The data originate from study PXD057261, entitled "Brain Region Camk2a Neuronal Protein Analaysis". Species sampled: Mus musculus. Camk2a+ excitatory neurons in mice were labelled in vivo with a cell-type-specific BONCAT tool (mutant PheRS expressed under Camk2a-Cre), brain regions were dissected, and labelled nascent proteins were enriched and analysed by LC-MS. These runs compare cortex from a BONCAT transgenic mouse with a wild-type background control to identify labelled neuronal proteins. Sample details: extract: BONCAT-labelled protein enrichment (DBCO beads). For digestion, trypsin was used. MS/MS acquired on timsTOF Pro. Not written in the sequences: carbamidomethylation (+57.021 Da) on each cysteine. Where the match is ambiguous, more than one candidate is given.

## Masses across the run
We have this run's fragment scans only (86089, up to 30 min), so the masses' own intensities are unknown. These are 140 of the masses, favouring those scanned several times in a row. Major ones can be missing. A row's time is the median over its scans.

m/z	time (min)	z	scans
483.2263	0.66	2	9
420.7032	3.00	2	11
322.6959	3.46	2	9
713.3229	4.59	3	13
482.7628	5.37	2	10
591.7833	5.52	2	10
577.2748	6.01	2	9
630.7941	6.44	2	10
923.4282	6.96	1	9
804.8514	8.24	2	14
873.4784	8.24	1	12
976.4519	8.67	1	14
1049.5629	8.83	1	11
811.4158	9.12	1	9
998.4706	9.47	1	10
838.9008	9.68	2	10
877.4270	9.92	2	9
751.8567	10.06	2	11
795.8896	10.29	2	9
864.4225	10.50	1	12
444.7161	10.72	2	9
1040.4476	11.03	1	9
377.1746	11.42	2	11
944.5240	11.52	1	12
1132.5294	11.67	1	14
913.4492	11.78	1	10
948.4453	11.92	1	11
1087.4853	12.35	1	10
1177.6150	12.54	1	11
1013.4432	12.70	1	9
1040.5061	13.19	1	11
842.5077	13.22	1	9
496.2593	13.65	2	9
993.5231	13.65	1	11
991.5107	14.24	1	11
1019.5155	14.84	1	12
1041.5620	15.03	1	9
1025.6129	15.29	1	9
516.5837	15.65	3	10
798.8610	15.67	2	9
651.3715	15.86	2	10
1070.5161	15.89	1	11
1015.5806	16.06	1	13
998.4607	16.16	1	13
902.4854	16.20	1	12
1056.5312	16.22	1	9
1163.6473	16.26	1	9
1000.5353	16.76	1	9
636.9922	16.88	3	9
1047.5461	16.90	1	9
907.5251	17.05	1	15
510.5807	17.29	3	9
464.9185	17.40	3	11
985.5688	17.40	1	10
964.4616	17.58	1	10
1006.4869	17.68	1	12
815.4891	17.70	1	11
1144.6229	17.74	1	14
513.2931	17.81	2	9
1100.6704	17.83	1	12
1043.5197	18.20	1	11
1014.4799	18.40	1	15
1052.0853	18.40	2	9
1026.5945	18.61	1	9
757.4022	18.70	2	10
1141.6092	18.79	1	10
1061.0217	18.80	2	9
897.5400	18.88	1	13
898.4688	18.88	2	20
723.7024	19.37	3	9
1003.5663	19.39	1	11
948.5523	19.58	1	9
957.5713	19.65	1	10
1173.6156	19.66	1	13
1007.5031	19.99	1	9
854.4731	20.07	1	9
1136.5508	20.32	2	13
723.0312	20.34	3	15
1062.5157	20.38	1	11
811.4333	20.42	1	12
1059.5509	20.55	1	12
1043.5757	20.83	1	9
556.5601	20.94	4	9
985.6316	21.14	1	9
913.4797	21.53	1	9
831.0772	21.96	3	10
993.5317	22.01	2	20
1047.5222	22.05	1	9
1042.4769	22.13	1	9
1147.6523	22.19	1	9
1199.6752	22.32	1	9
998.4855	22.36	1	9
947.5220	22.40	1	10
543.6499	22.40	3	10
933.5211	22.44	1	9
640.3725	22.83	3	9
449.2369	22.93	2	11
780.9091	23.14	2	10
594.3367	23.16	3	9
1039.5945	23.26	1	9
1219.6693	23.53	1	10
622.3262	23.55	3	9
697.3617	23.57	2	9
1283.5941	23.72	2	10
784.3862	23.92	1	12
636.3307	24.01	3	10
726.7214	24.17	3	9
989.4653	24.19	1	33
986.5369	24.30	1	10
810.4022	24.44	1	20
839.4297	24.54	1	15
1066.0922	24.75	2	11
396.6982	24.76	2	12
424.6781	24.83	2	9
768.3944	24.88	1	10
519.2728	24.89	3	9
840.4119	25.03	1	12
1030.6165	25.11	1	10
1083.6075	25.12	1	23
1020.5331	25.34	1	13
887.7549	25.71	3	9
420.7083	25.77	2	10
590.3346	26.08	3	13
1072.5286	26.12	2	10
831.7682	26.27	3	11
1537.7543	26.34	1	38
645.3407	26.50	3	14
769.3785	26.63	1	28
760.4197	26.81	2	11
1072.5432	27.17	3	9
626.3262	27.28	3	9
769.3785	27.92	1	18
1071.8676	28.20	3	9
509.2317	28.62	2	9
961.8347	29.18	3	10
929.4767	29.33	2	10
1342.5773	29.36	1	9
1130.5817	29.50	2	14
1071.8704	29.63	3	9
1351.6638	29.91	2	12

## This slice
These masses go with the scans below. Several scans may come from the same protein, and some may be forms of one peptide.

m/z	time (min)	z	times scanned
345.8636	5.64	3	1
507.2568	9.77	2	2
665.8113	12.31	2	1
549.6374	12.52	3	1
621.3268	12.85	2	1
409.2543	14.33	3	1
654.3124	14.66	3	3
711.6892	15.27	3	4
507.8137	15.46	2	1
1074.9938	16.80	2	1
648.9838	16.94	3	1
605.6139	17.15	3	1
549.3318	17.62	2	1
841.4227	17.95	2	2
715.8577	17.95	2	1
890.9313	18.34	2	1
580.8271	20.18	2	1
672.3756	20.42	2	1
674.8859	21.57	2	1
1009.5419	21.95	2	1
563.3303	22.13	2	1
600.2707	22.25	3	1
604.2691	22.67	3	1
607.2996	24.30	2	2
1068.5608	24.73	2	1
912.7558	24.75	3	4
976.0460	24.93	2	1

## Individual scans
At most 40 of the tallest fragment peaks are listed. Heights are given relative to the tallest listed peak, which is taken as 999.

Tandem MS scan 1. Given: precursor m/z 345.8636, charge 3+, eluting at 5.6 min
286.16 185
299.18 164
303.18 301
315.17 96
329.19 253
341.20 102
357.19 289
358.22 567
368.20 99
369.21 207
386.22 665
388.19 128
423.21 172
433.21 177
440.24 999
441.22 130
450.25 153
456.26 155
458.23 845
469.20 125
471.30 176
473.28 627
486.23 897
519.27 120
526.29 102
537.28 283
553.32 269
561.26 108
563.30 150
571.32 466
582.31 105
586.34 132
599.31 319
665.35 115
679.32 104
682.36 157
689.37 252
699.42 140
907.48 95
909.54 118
Candidate peptides: {"RAASLSM[Oxidation]RK": "high, 99%"}
Source protein: BCL2/adenovirus E1B 19 kDa protein-interacting protein 3-like (Bnip3l, Q9Z2F7)
Matched peaks:
y3	450.25
y4	537.28
y6^2	369.21
y8^2	440.24
b3	299.18
b4	386.22
b6	586.34
y4-CH4SO	473.28
y4-H2O	519.27
b4-H2O	368.20

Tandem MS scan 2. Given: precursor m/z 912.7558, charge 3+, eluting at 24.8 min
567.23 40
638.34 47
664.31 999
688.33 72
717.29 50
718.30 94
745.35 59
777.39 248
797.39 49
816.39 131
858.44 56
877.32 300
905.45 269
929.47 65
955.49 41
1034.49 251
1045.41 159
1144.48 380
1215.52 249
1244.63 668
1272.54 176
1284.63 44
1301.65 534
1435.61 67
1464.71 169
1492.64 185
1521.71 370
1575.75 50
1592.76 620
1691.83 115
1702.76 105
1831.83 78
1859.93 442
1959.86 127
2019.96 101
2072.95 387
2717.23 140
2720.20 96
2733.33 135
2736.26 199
Candidate peptides: {"YFYDQCPAVAGYGPIEQLPDYNR": "high, 99%"}
Source protein: Cytochrome b-c1 complex subunit 1, mitochondrial (Uqcrc1, Q9CZ13)
Matched peaks:
y5	664.31
y6	777.39
y7	905.45
y8	1034.49
y10	1244.63
y11	1301.65
y12	1464.71
y14	1592.76
y15	1691.83
y17	1859.93
y18	2019.96
b5	717.29
b6	877.32
b8	1045.41
b9	1144.48
b10	1215.52
b11	1272.54
b12	1435.61
b13	1492.64
b15	1702.76
b17	1959.86
b18	2072.95
y11-NH3	1284.63
y14-NH3	1575.75
p	2736.26

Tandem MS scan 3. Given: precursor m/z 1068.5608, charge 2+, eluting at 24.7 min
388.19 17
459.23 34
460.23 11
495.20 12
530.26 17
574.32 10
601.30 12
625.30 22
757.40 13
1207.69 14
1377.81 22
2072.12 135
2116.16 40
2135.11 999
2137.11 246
Candidate peptides: {"[Formyl]-M[Oxidation]VLAAAGGVEHQQLLDLAQK": "low, 40%"}
Source protein: Cytochrome b-c1 complex subunit 1, mitochondrial (Uqcrc1, Q9CZ13), if the peptide is right
Matched peaks:
y5	574.32
b3	388.19
b4	459.23
b5	530.26
b6	601.30

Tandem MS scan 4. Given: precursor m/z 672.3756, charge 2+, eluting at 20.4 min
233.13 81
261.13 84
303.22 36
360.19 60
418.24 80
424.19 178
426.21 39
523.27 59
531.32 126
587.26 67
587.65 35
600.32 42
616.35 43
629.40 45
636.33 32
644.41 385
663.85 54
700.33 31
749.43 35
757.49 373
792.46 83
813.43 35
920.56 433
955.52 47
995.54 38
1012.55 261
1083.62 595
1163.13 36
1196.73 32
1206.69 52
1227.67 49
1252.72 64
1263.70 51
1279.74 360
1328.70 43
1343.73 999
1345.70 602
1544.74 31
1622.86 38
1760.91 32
Candidate peptides: {"M[Oxidation]IYYLLLDRK": "high, 99%"}
Source protein: Serine/threonine-protein kinase BRSK1 (Brsk1, Q5RJI5)
Matched peaks:
y2	303.22
y3	418.24
y4	531.32
y5	644.41
y6	757.49
y7	920.56
y8	1083.62
b2	261.13
b3	424.19
b4	587.26
b5	700.33
b6	813.43
b3-CH4SO	360.19
a2	233.13
p-NH3^2	663.85

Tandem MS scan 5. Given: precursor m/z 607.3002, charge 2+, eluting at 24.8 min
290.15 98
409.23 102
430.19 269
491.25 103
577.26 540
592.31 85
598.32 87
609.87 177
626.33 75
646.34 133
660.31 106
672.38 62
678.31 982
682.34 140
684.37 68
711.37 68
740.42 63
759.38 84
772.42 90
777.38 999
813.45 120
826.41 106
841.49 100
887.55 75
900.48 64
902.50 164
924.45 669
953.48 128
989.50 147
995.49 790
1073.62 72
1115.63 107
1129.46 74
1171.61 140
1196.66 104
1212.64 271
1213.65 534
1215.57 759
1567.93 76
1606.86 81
Candidate peptides: {"AFAFVTFAD[Dehydrated]DK": "low, 45%", "AFAFVTFADD[Dehydrated]K": "low, 45%"}
The fragments leave the site open.
Source protein: TAR DNA-binding protein 43 (Tardbp, Q921F2)
Matched peaks for the leading candidate:
y4	430.19
y5	577.26
y6	678.31
y7	777.38
y8	924.45
y9	995.49
b3	290.15
y7-H2O	759.38

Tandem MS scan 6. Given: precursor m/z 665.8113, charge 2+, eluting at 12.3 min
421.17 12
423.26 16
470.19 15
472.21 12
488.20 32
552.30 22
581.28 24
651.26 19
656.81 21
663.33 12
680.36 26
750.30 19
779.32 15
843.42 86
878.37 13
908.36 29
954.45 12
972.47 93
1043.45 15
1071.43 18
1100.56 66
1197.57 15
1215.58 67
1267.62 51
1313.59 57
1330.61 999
Candidate peptides: {"DDKEYQEYLK": "high, 99%"}
Source protein: RNA guanine-N7 methyltransferase activating subunit (Ramac, Q9CQY2)
Matched peaks:
y3	423.26
y4	552.30
y5	680.36
y6	843.42
y7	972.47
y8	1100.56
y9	1215.58
b4	488.20
b5	651.26
b6	779.32
b7	908.36
b8	1071.43
y5-NH3	663.33
y7-H2O	954.45
y9-H2O	1197.57
b4-H2O	470.19
p-H2O^2	656.81
p	1330.61
int(EYQ)	421.17

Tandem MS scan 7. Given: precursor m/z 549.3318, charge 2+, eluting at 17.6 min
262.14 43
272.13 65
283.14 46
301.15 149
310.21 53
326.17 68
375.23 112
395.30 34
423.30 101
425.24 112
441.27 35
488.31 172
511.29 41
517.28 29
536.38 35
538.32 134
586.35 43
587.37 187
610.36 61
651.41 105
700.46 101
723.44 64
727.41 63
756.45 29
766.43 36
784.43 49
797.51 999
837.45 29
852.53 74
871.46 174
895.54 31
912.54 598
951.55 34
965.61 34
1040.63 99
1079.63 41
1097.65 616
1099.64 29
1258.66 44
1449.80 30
Candidate peptides: {"GKDPLVLLDK": "high, 99%"}
Source protein: Reticulon-3 (Rtn3, Q9ES97)
Matched peaks:
y2	262.14
y3	375.23
y4	488.31
y5	587.37
y6	700.46
y7	797.51
y8	912.54
y9	1040.63
b3	301.15
b5	511.29
b6	610.36
b7	723.44
b9	951.55
b3-H2O	283.14
p	1097.65
int(PLV)	310.21
int(DPL)	326.17
int(PLVL)	423.30
int(DPLV)	425.24
int(VLLD)	441.27
int(PLVLL)	536.38
int(PLVLLD)	651.41

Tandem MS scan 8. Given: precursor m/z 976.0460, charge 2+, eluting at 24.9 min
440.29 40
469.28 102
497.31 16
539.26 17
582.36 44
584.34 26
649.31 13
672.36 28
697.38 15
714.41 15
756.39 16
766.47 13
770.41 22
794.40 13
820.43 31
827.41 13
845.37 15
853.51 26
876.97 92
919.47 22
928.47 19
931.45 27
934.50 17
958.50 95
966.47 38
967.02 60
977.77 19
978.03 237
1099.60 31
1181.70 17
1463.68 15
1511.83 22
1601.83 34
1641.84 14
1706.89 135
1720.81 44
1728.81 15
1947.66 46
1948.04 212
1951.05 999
Candidate peptides: {"VVLQGSGEGTGLSALLPQPK": "high, 99%"}
Source protein: Papillary Renal Cell carcinoma (Translocation-associated) (Prcc, Q9EQC8)
Matched peaks:
y4	469.28
y5	582.36
y7	766.47
y8	853.51
y12	1181.70
y16	1511.83
y17^2	820.43
y18^2	876.97
b4	440.29
b5	497.31
b6	584.34
b8	770.41
b9	827.41
b10	928.47

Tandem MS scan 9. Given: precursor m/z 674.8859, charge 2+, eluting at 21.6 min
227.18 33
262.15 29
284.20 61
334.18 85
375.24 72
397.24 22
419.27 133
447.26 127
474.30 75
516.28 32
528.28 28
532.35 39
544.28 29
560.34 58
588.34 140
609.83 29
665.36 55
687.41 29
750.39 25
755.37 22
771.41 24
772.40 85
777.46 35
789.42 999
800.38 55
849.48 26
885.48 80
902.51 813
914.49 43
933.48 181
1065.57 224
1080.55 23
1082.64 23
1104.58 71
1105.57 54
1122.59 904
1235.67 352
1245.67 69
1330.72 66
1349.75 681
Candidate peptides: {"ILGYLNSNVLSR": "high, 99%"}
Source protein: Sodium-dependent neutral amino acid transporter SLC6A17 (Slc6a17, Q8BJI1)
Matched peaks:
y2	262.15
y3	375.24
y4	474.30
y5	588.34
y7	789.42
y8	902.51
y9	1065.57
y10	1122.59
y11	1235.67
b2	227.18
b3	284.20
b4	447.26
b5	560.34
y7-H2O	771.41
y7-NH3	772.40
y8-NH3	885.48
y10-H2O	1104.58
y10-NH3	1105.57
y11-NH3^2	609.83
a4	419.27
a5	532.35
int(LGY)	334.18

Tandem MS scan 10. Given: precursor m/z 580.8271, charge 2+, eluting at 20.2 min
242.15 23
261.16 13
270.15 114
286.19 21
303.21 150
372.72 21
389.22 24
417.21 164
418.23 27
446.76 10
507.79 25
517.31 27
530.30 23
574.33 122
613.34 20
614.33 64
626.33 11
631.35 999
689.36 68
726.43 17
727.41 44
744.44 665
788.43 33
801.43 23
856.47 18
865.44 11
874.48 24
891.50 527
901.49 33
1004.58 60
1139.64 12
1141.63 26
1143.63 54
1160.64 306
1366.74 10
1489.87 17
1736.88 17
Candidate peptides: {"[Formyl]-QIFLGGVDKR": "fairly high, 90%"}
Source protein: ADP/ATP translocase 2 (Slc25a5, P51881)
Matched peaks:
y2	303.21
y4	517.31
y5	574.33
y6	631.35
y7	744.44
y7^2	372.72
y8	891.50
y9	1004.58
b2	270.15
b3	417.21
b4	530.30
y2-NH3	286.19
y6-H2O	613.34
y6-NH3	614.33
y7-H2O	726.43
y7-NH3	727.41
y8-NH3	874.48
b6-H2O	626.33
a2	242.15
a3	389.22
p	1160.64
int(IF)	261.16

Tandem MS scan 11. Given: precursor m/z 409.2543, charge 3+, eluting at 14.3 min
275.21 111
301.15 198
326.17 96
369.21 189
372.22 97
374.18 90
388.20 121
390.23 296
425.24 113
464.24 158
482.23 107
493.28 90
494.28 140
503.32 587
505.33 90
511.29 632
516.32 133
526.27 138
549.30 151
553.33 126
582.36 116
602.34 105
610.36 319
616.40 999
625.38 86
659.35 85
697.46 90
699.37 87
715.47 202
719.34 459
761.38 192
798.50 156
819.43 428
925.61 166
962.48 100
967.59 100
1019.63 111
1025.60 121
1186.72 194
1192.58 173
Against scan 7, this peptide measures about 128.09 Da heavier. The peaks in common include scan 7's b3, b5 and b6. Shifted by that mass: scan 7's y2 to 390.23 (y3 here), y3 to 503.32 (y4 here), y4 to 616.40 (y5 here), y5 to 715.47 (y6 here), y7 to 925.61 (y8 here).
Candidate peptides: {"GKDPLVLLDKK": "high, 99%"}
Source protein: Reticulon-3 (Rtn3, Q9ES97)
Matched peaks:
y2	275.21
y3	390.23
y4	503.32
y5	616.40
y6	715.47
y8	925.61
b3	301.15
b5	511.29
b6	610.36
y3-H2O	372.22
y6-H2O	697.46
b5-H2O	493.28
a6	582.36
int(DPL)	326.17
int(DPLV)	425.24

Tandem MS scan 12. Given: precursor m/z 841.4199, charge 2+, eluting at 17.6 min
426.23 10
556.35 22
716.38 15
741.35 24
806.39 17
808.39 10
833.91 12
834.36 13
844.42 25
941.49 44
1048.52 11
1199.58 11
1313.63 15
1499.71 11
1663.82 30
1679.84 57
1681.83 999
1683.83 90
Candidate peptides: {"PSALGGGGGSPGACPALGAK": "fairly high, 90%"}
Source protein: Reticulon-3 (Rtn3, Q9ES97)
Matched peaks:
y6	556.35
y7	716.38
y10	941.49
y14	1199.58
y16	1313.63
b5	426.23
b10	741.35
p	1681.83

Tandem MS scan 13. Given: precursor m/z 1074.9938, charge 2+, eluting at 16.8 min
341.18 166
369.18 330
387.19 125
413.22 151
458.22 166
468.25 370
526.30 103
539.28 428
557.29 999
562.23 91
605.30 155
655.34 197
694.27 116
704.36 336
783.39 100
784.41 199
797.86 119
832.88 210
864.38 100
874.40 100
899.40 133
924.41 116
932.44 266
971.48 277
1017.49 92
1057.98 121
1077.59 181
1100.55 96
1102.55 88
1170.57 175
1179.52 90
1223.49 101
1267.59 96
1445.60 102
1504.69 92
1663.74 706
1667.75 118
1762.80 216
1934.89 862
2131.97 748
Candidate peptides: {"DVATVAFCDAQSTQEIHEK": "high, 99%"}
Source protein: C-terminal-binding protein 1 (Ctbp1, O88712)
Matched peaks:
y4	526.30
y5	655.34
y6	783.39
y8	971.48
y10	1170.57
y14	1663.74
y15	1762.80
y16^2	932.44
y17	1934.89
y18^2	1017.49
b4	387.19
b6	557.29
b7	704.36
b8	864.38
y11-H2O	1267.59
b4-H2O	369.18
b5-H2O	468.25
b6-H2O	539.28

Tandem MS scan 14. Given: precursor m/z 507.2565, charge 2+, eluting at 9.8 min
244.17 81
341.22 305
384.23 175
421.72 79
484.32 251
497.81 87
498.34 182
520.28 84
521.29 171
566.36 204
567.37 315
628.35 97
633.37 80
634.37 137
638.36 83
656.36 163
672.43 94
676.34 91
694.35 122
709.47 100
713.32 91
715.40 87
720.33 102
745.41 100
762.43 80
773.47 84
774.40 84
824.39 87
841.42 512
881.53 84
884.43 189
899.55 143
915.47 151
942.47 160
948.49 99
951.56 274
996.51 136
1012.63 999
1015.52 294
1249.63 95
Candidate peptides: {"ATFDREFK": "high, 99%"}
Source protein: Reticulon-3 (Rtn3, Q9ES97)
Matched peaks:
y5	694.35
y6	841.42
y7	942.47
b6	720.33
y5-H2O	676.34
y6-NH3	824.39

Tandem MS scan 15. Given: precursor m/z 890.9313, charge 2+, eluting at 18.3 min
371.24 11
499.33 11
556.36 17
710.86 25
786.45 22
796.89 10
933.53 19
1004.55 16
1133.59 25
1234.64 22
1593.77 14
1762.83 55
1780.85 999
Candidate peptides: {"STGDWTEAFTEGKPVR": "fairly high, 90%"}
Source protein: Reticulon-3 (Rtn3, Q9ES97)
Matched peaks:
y3	371.24
y4	499.33
y5	556.36
y7	786.45
y9	1004.55
y10	1133.59
y11	1234.64
y12^2	710.86
y14^2	796.89
p	1780.85

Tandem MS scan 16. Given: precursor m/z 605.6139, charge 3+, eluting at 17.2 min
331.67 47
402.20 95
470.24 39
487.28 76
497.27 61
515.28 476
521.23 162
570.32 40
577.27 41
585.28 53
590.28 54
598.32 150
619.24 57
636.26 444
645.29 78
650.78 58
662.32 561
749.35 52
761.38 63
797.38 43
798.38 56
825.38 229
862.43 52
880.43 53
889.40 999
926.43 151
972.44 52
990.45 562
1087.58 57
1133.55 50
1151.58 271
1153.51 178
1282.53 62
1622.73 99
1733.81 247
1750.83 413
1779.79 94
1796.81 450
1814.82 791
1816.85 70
Candidate peptides: {"KGTDIM[Oxidation]YTGT[Dehydrated]LDCWR": "fairly high, 85%"}
Source protein: ADP/ATP translocase 2 (Slc25a5, P51881)
Matched peaks:
y3	521.23
y4	636.26
y5	749.35
y7	889.40
y8	990.45
y9	1153.51
y9^2	577.27
y10^2	650.78
b4	402.20
b5	515.28
b6	662.32
b6^2	331.67
b7	825.38
b8	926.43
b11^2	590.28
y8-H2O	972.44
y10-H2O	1282.53
b5-H2O	497.27
b6-CH4SO	598.32
b6-NH3	645.29
b7-CH4SO	761.38
b8-CH4SO	862.43
b14-H2O	1622.73
p	1814.82

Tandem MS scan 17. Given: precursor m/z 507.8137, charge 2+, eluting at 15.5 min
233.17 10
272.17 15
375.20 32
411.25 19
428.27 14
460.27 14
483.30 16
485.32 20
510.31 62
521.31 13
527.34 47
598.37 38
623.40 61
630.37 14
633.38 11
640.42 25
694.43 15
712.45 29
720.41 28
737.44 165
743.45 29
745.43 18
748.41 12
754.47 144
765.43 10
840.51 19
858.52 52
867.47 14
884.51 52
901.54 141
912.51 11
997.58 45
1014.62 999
Candidate peptides: {"LFNIVRPR": "high, 99%"}
Source protein: 5'-3' exoribonuclease 2 (Xrn2, Q9DBR1)
Matched peaks:
y2	272.17
y3	428.27
y4	527.34
y5	640.42
y6	754.47
y7	901.54
b3	375.20
b6	743.45
b7	840.51
y3-NH3	411.25
y4-NH3	510.31
y5-NH3	623.40
y6-NH3	737.44
y7-NH3	884.51
a2	233.17
p	1014.62
int(NIVR)	483.30

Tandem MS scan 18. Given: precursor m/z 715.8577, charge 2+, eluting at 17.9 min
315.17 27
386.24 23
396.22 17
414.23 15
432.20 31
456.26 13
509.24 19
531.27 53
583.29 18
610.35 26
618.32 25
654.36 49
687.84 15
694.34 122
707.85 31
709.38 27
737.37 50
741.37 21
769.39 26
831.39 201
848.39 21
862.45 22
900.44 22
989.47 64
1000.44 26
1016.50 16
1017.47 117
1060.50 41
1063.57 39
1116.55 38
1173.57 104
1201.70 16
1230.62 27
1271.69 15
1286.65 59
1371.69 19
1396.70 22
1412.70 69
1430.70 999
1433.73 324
Candidate peptides: {"GSIGVWHYVCPR": "high, 99%"}
Source protein: Sodium-dependent neutral amino acid transporter SLC6A17 (Slc6a17, Q8BJI1)
Matched peaks:
y3	432.20
y4	531.27
y5	694.34
y6	831.39
y7	1017.47
y7^2	509.24
y8	1116.55
y9	1173.57
y10	1286.65
b4	315.17
b5	414.23
b7	737.37
b8	900.44
y7-NH3	1000.44
b5-H2O	396.22
a5	386.24
a7	709.38
p	1430.70
int(IGVW)	456.26

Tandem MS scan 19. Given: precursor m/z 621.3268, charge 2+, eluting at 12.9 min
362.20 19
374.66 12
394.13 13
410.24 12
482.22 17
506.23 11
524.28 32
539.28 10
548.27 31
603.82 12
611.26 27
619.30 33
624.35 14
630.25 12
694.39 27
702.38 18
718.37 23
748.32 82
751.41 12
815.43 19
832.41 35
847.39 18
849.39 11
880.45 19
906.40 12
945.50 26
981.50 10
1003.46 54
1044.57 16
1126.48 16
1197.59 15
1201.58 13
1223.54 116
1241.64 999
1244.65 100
Candidate peptides: {"QS[Dehydrated]VLNVAGETGGK": "fairly high, 90%"}
Source protein: Sodium-dependent neutral amino acid transporter SLC6A17 (Slc6a17, Q8BJI1)
Matched peaks:
y4	362.20
y6	548.27
y7	619.30
y8	718.37
y9	832.41
y10	945.50
y11	1044.57
b4	410.24
b5	524.28
b7	694.39
b8	751.41
b9	880.45
b10	981.50
p	1241.64

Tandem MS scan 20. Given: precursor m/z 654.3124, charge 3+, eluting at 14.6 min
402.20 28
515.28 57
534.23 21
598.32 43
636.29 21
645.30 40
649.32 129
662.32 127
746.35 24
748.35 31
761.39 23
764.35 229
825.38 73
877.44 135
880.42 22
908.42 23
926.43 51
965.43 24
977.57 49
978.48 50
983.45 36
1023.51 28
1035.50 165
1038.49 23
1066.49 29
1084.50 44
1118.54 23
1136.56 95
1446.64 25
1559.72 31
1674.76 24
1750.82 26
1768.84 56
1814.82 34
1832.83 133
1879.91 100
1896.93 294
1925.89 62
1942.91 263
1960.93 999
Against scan 16, the neutral mass is about 146.10 Da heavier. Recurring here: that scan's b4, b5, b6, b7 and b8. Moved by the same mass: scan 16's y7 to 1035.50 (y8 here), y8 to 1136.56 (y9 here).
Candidate peptides: {"KGTDIM[Oxidation]YTGTLDCWRK": "high, 99%"}
Source protein: ADP/ATP translocase 2 (Slc25a5, P51881)
Matched peaks:
y4	649.32
y5	764.35
y6	877.44
y7	978.48
y8	1035.50
y9	1136.56
y11	1446.64
y12	1559.72
y13	1674.76
y15	1832.83
b4	402.20
b5	515.28
b6	662.32
b7	825.38
b8	926.43
b9	983.45
b10	1084.50
b15	1814.82
y5-H2O	746.35
y9-H2O	1118.54
y15-CH4SO	1768.84
b6-CH4SO	598.32
b7-CH4SO	761.39
b8-H2O	908.42
b9-H2O	965.43
b10-H2O	1066.49
b10-NH3^2	534.23
b15-CH4SO	1750.82
p	1960.93

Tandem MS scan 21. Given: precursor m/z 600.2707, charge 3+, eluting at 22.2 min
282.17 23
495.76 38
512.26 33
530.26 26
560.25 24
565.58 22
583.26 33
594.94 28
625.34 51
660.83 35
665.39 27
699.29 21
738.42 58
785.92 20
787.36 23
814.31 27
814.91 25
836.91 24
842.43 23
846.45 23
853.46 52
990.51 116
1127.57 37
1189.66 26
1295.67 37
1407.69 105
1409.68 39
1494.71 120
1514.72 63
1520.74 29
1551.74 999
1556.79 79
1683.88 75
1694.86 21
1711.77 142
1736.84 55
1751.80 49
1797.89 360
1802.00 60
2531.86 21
Candidate peptides: {"SCGSSCAVHDLIFW[Trp->Kynurenin]R": "fairly high, 85%"}
Source protein: a variant or close relative of Reticulon-3 (Rtn3, Q9ES97)
Matched peaks:
y3	512.26
y4	625.34
y5	738.42
y6	853.46
y7	990.51
y7^2	495.76
y10^2	660.83
y11	1407.69
y12	1494.71
y13	1551.74
y14	1711.77

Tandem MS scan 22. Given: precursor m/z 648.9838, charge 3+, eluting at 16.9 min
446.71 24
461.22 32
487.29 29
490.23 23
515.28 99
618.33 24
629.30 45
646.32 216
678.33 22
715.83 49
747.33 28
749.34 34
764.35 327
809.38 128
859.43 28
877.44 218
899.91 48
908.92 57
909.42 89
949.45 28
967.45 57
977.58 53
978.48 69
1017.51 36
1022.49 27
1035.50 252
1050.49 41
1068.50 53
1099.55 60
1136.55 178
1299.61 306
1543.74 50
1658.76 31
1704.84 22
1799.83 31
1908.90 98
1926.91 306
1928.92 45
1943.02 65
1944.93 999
Relative to scan 20, the neutral mass is about 15.99 Da lighter. Shared peaks include scan 20's b5, y5, y6, y7, y8 and y9. Moved by the same mass: scan 20's b6 to 646.32, b7 to 809.38, b9 to 967.45, b10 to 1068.50, y12 to 1543.74.
Candidate peptides: {"KGTDIMYTGTLDCWRK": "high, 99%"}
Source protein: ADP/ATP translocase 2 (Slc25a5, P51881)
Matched peaks:
y5	764.35
y6	877.44
y7	978.48
y8	1035.50
y9	1136.55
y10	1299.61
y11^2	715.83
y12	1543.74
y13	1658.76
y15^2	908.92
b5	515.28
b6	646.32
b7	809.38
b9	967.45
b10	1068.50
b15^2	899.91
y5-NH3	747.33
y6-H2O	859.43
b6-NH3	629.30
b8-H2O^2	446.71
b9-H2O	949.45
b10-H2O	1050.49
a5	487.29
a6	618.33
p	1944.93
y15^2 isotope	909.42

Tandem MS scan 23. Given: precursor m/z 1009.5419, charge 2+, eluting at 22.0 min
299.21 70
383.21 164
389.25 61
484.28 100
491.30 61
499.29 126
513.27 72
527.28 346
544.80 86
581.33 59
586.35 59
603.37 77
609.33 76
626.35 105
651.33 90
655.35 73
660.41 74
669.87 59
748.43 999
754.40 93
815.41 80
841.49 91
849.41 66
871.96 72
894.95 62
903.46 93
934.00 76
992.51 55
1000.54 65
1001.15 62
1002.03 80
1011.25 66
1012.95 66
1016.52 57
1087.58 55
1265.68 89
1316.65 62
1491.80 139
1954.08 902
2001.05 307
Candidate peptides: {"VLNEAVGALM[Oxidation]YHTITLTR": "fairly high, 90%"}
Source protein: C-terminal-binding protein 1 (Ctbp1, O88712)
Matched peaks:
y3	389.25
y5	603.37
y7	841.49
y13	1491.80
y16^2	903.46
b5	527.28
b6	626.35
b8	754.40
b15^2	815.41
b16^2	871.96
y5-NH3	586.35
y9-CH4SO	1087.58
y16-NH3^2	894.95
b6-NH3	609.33
a3	299.21
p-H2O^2	1000.54

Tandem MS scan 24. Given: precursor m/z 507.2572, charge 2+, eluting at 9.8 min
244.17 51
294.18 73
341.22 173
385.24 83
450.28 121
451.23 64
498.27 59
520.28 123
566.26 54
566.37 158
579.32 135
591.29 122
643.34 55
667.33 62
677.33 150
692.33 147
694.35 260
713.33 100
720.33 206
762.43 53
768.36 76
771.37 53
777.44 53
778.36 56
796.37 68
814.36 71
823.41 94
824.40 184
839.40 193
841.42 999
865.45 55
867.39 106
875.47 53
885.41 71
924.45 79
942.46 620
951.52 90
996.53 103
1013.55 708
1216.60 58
The same precursor as scan 14 and at about the same time. Shared peaks include that scan's b6, y5, y6 and y7.
Candidate peptides: {"ATFDREFK": "high, 99%"}
Source protein: Reticulon-3 (Rtn3, Q9ES97)
Matched peaks:
y2	294.18
y4	579.32
y5	694.35
y6	841.42
y7	942.46
b5	591.29
b6	720.33
b7	867.39
y5-NH3	677.33
y6-H2O	823.41
y6-NH3	824.40
y7-H2O	924.45
a6	692.33
a7	839.40

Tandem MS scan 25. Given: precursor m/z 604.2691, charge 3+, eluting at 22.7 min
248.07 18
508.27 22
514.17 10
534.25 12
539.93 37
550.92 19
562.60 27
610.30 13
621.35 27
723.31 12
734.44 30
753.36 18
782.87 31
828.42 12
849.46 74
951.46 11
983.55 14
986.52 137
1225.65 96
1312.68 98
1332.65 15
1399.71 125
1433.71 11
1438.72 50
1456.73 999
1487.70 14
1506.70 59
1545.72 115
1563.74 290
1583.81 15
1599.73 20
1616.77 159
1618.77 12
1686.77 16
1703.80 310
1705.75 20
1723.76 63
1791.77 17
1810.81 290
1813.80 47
Candidate peptides: no reliable match

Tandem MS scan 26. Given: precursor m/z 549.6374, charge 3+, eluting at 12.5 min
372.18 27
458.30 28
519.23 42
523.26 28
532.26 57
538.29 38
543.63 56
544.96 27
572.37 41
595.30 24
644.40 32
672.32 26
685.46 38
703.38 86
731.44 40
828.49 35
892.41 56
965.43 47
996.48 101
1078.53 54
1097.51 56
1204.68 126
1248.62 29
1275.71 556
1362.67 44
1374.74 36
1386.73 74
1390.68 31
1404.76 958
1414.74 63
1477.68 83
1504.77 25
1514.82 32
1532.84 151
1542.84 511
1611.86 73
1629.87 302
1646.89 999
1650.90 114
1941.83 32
Candidate peptides: {"NKEAGRYPSSVLLGR": "high, 99%"}
Source protein: Reticulon-3 (Rtn3, Q9ES97)
Matched peaks:
y4	458.30
y6	644.40
y7	731.44
y8	828.49
y11	1204.68
y12	1275.71
y13	1404.76
y14	1532.84
b3	372.18
b11^2	595.30
y13-H2O	1386.73
y14-H2O	1514.82
p-H2O^3	543.63
p	1646.89

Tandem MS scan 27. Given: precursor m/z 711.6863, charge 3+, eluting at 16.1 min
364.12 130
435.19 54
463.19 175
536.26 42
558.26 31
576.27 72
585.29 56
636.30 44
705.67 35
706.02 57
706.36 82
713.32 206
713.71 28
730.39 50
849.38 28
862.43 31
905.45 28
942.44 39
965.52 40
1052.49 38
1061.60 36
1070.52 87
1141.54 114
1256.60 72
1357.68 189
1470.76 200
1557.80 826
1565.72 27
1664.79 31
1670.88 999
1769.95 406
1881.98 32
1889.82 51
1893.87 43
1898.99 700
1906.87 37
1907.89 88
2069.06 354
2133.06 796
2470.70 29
Candidate peptides: {"SM[Oxidation]EVLSITDAGSGGSPVPTRR": "fairly high, 90%"}
Source protein: Serine/threonine-protein kinase BRSK1 (Brsk1, Q5RJI5)
Matched peaks:
y14	1357.68
y15	1470.76
y16	1557.80
y17	1670.88
y18	1769.95
y19	1898.99
b3	364.12
b4	463.19
b5	576.27
b5-H2O	558.26
a4	435.19
p-NH3^3	706.02
p	2133.06
p-NH3^3 isotope	706.36

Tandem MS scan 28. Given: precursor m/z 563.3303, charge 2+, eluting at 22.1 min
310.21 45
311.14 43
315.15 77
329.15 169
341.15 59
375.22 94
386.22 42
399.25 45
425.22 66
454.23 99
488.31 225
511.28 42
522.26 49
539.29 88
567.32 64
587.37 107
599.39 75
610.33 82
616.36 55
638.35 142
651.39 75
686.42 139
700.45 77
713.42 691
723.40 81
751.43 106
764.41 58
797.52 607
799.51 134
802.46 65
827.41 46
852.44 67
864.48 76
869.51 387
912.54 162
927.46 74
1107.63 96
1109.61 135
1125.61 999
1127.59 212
Relative to scan 7, the neutral mass is about 28.00 Da heavier. Recurring here: that scan's y3, y4, y5, y6, y7 and y8. Shifted by that mass: that scan's b3 to 329.15, b6 to 638.35, b7 to 751.43.
Candidate peptides: {"[Formyl]-GKDPLVLLDK": "fairly high, 85%"}
Source protein: Reticulon-3 (Rtn3, Q9ES97)
Matched peaks:
y3	375.22
y4	488.31
y5	587.37
y6	700.45
y7	797.52
y7^2	399.25
y8	912.54
b3	329.15
b6	638.35
b7	751.43
b3-H2O	311.14
b5-NH3	522.26
int(PLV)	310.21

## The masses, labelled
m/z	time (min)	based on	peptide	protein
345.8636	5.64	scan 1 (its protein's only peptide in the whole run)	RAASLSM[Oxidation]RK	Bnip3l (rests on one peptide)
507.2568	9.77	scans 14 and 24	ATFDREFK	Rtn3
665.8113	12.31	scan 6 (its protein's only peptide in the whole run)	DDKEYQEYLK	Ramac (rests on one peptide)
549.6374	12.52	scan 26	NKEAGRYPSSVLLGR	Rtn3
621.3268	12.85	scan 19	QS[Dehydrated]VLNVAGETGGK	Slc6a17
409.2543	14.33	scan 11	GKDPLVLLDKK	Rtn3
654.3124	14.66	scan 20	KGTDIM[Oxidation]YTGTLDCWRK	Slc25a5
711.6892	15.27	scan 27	SM[Oxidation]EVLSITDAGSGGSPVPTRR	Brsk1
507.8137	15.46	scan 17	LFNIVRPR	Xrn2
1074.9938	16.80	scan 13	DVATVAFCDAQSTQEIHEK	Ctbp1
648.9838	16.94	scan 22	KGTDIMYTGTLDCWRK	Slc25a5
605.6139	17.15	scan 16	KGTDIM[Oxidation]YTGT[Dehydrated]LDCWR	Slc25a5
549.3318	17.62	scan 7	GKDPLVLLDK	Rtn3
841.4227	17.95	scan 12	PSALGGGGGSPGACPALGAK	Rtn3
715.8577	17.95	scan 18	GSIGVWHYVCPR	Slc6a17
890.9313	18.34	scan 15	STGDWTEAFTEGKPVR	Rtn3
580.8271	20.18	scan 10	[Formyl]-QIFLGGVDKR	Slc25a5
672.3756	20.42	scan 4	M[Oxidation]IYYLLLDRK	Brsk1
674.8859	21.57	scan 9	ILGYLNSNVLSR	Slc6a17
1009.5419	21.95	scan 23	VLNEAVGALM[Oxidation]YHTITLTR	Ctbp1
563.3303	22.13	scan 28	[Formyl]-GKDPLVLLDK	Rtn3
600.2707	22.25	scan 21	SCGSSCAVHDLIFW[Trp->Kynurenin]R	a variant or close relative of Rtn3
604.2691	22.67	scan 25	unlabelled	-
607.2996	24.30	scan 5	AFAFVTFAD[Dehydrated]DK (site uncertain)	Tardbp
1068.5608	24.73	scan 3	[Formyl]-M[Oxidation]VLAAAGGVEHQQLLDLAQK (only a guess)	Uqcrc1, if the peptide is right
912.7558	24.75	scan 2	YFYDQCPAVAGYGPIEQLPDYNR	Uqcrc1
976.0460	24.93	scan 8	VVLQGSGEGTGLSALLPQPK	Prcc

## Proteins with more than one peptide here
- Scans 4 and 27: 2 peptides of Serine/threonine-protein kinase BRSK1 (Brsk1, Q5RJI5). These scans cover residues 349-358 and 399-419 of its 778 residues.
- Scans 7, 11, 12, 14, 15, 21, 24, 26 and 28: 7 peptides of Reticulon-3 (Rtn3, Q9ES97) or of its close relatives.
- Scans 9, 18 and 19: 3 peptides of Sodium-dependent neutral amino acid transporter SLC6A17 (Slc6a17, Q8BJI1). These scans cover residues 35-47, 127-138 and 374-385 of its 727 residues.
- Scans 10, 16, 20 and 22: 3 peptides of ADP/ATP translocase 2 (Slc25a5, P51881). These scans cover residues 97-106 and 245-260 of its 298 residues.
- Scans 13 and 23: 2 peptides of C-terminal-binding protein 1 (Ctbp1, O88712). These scans cover residues 47-83 of its 441 residues.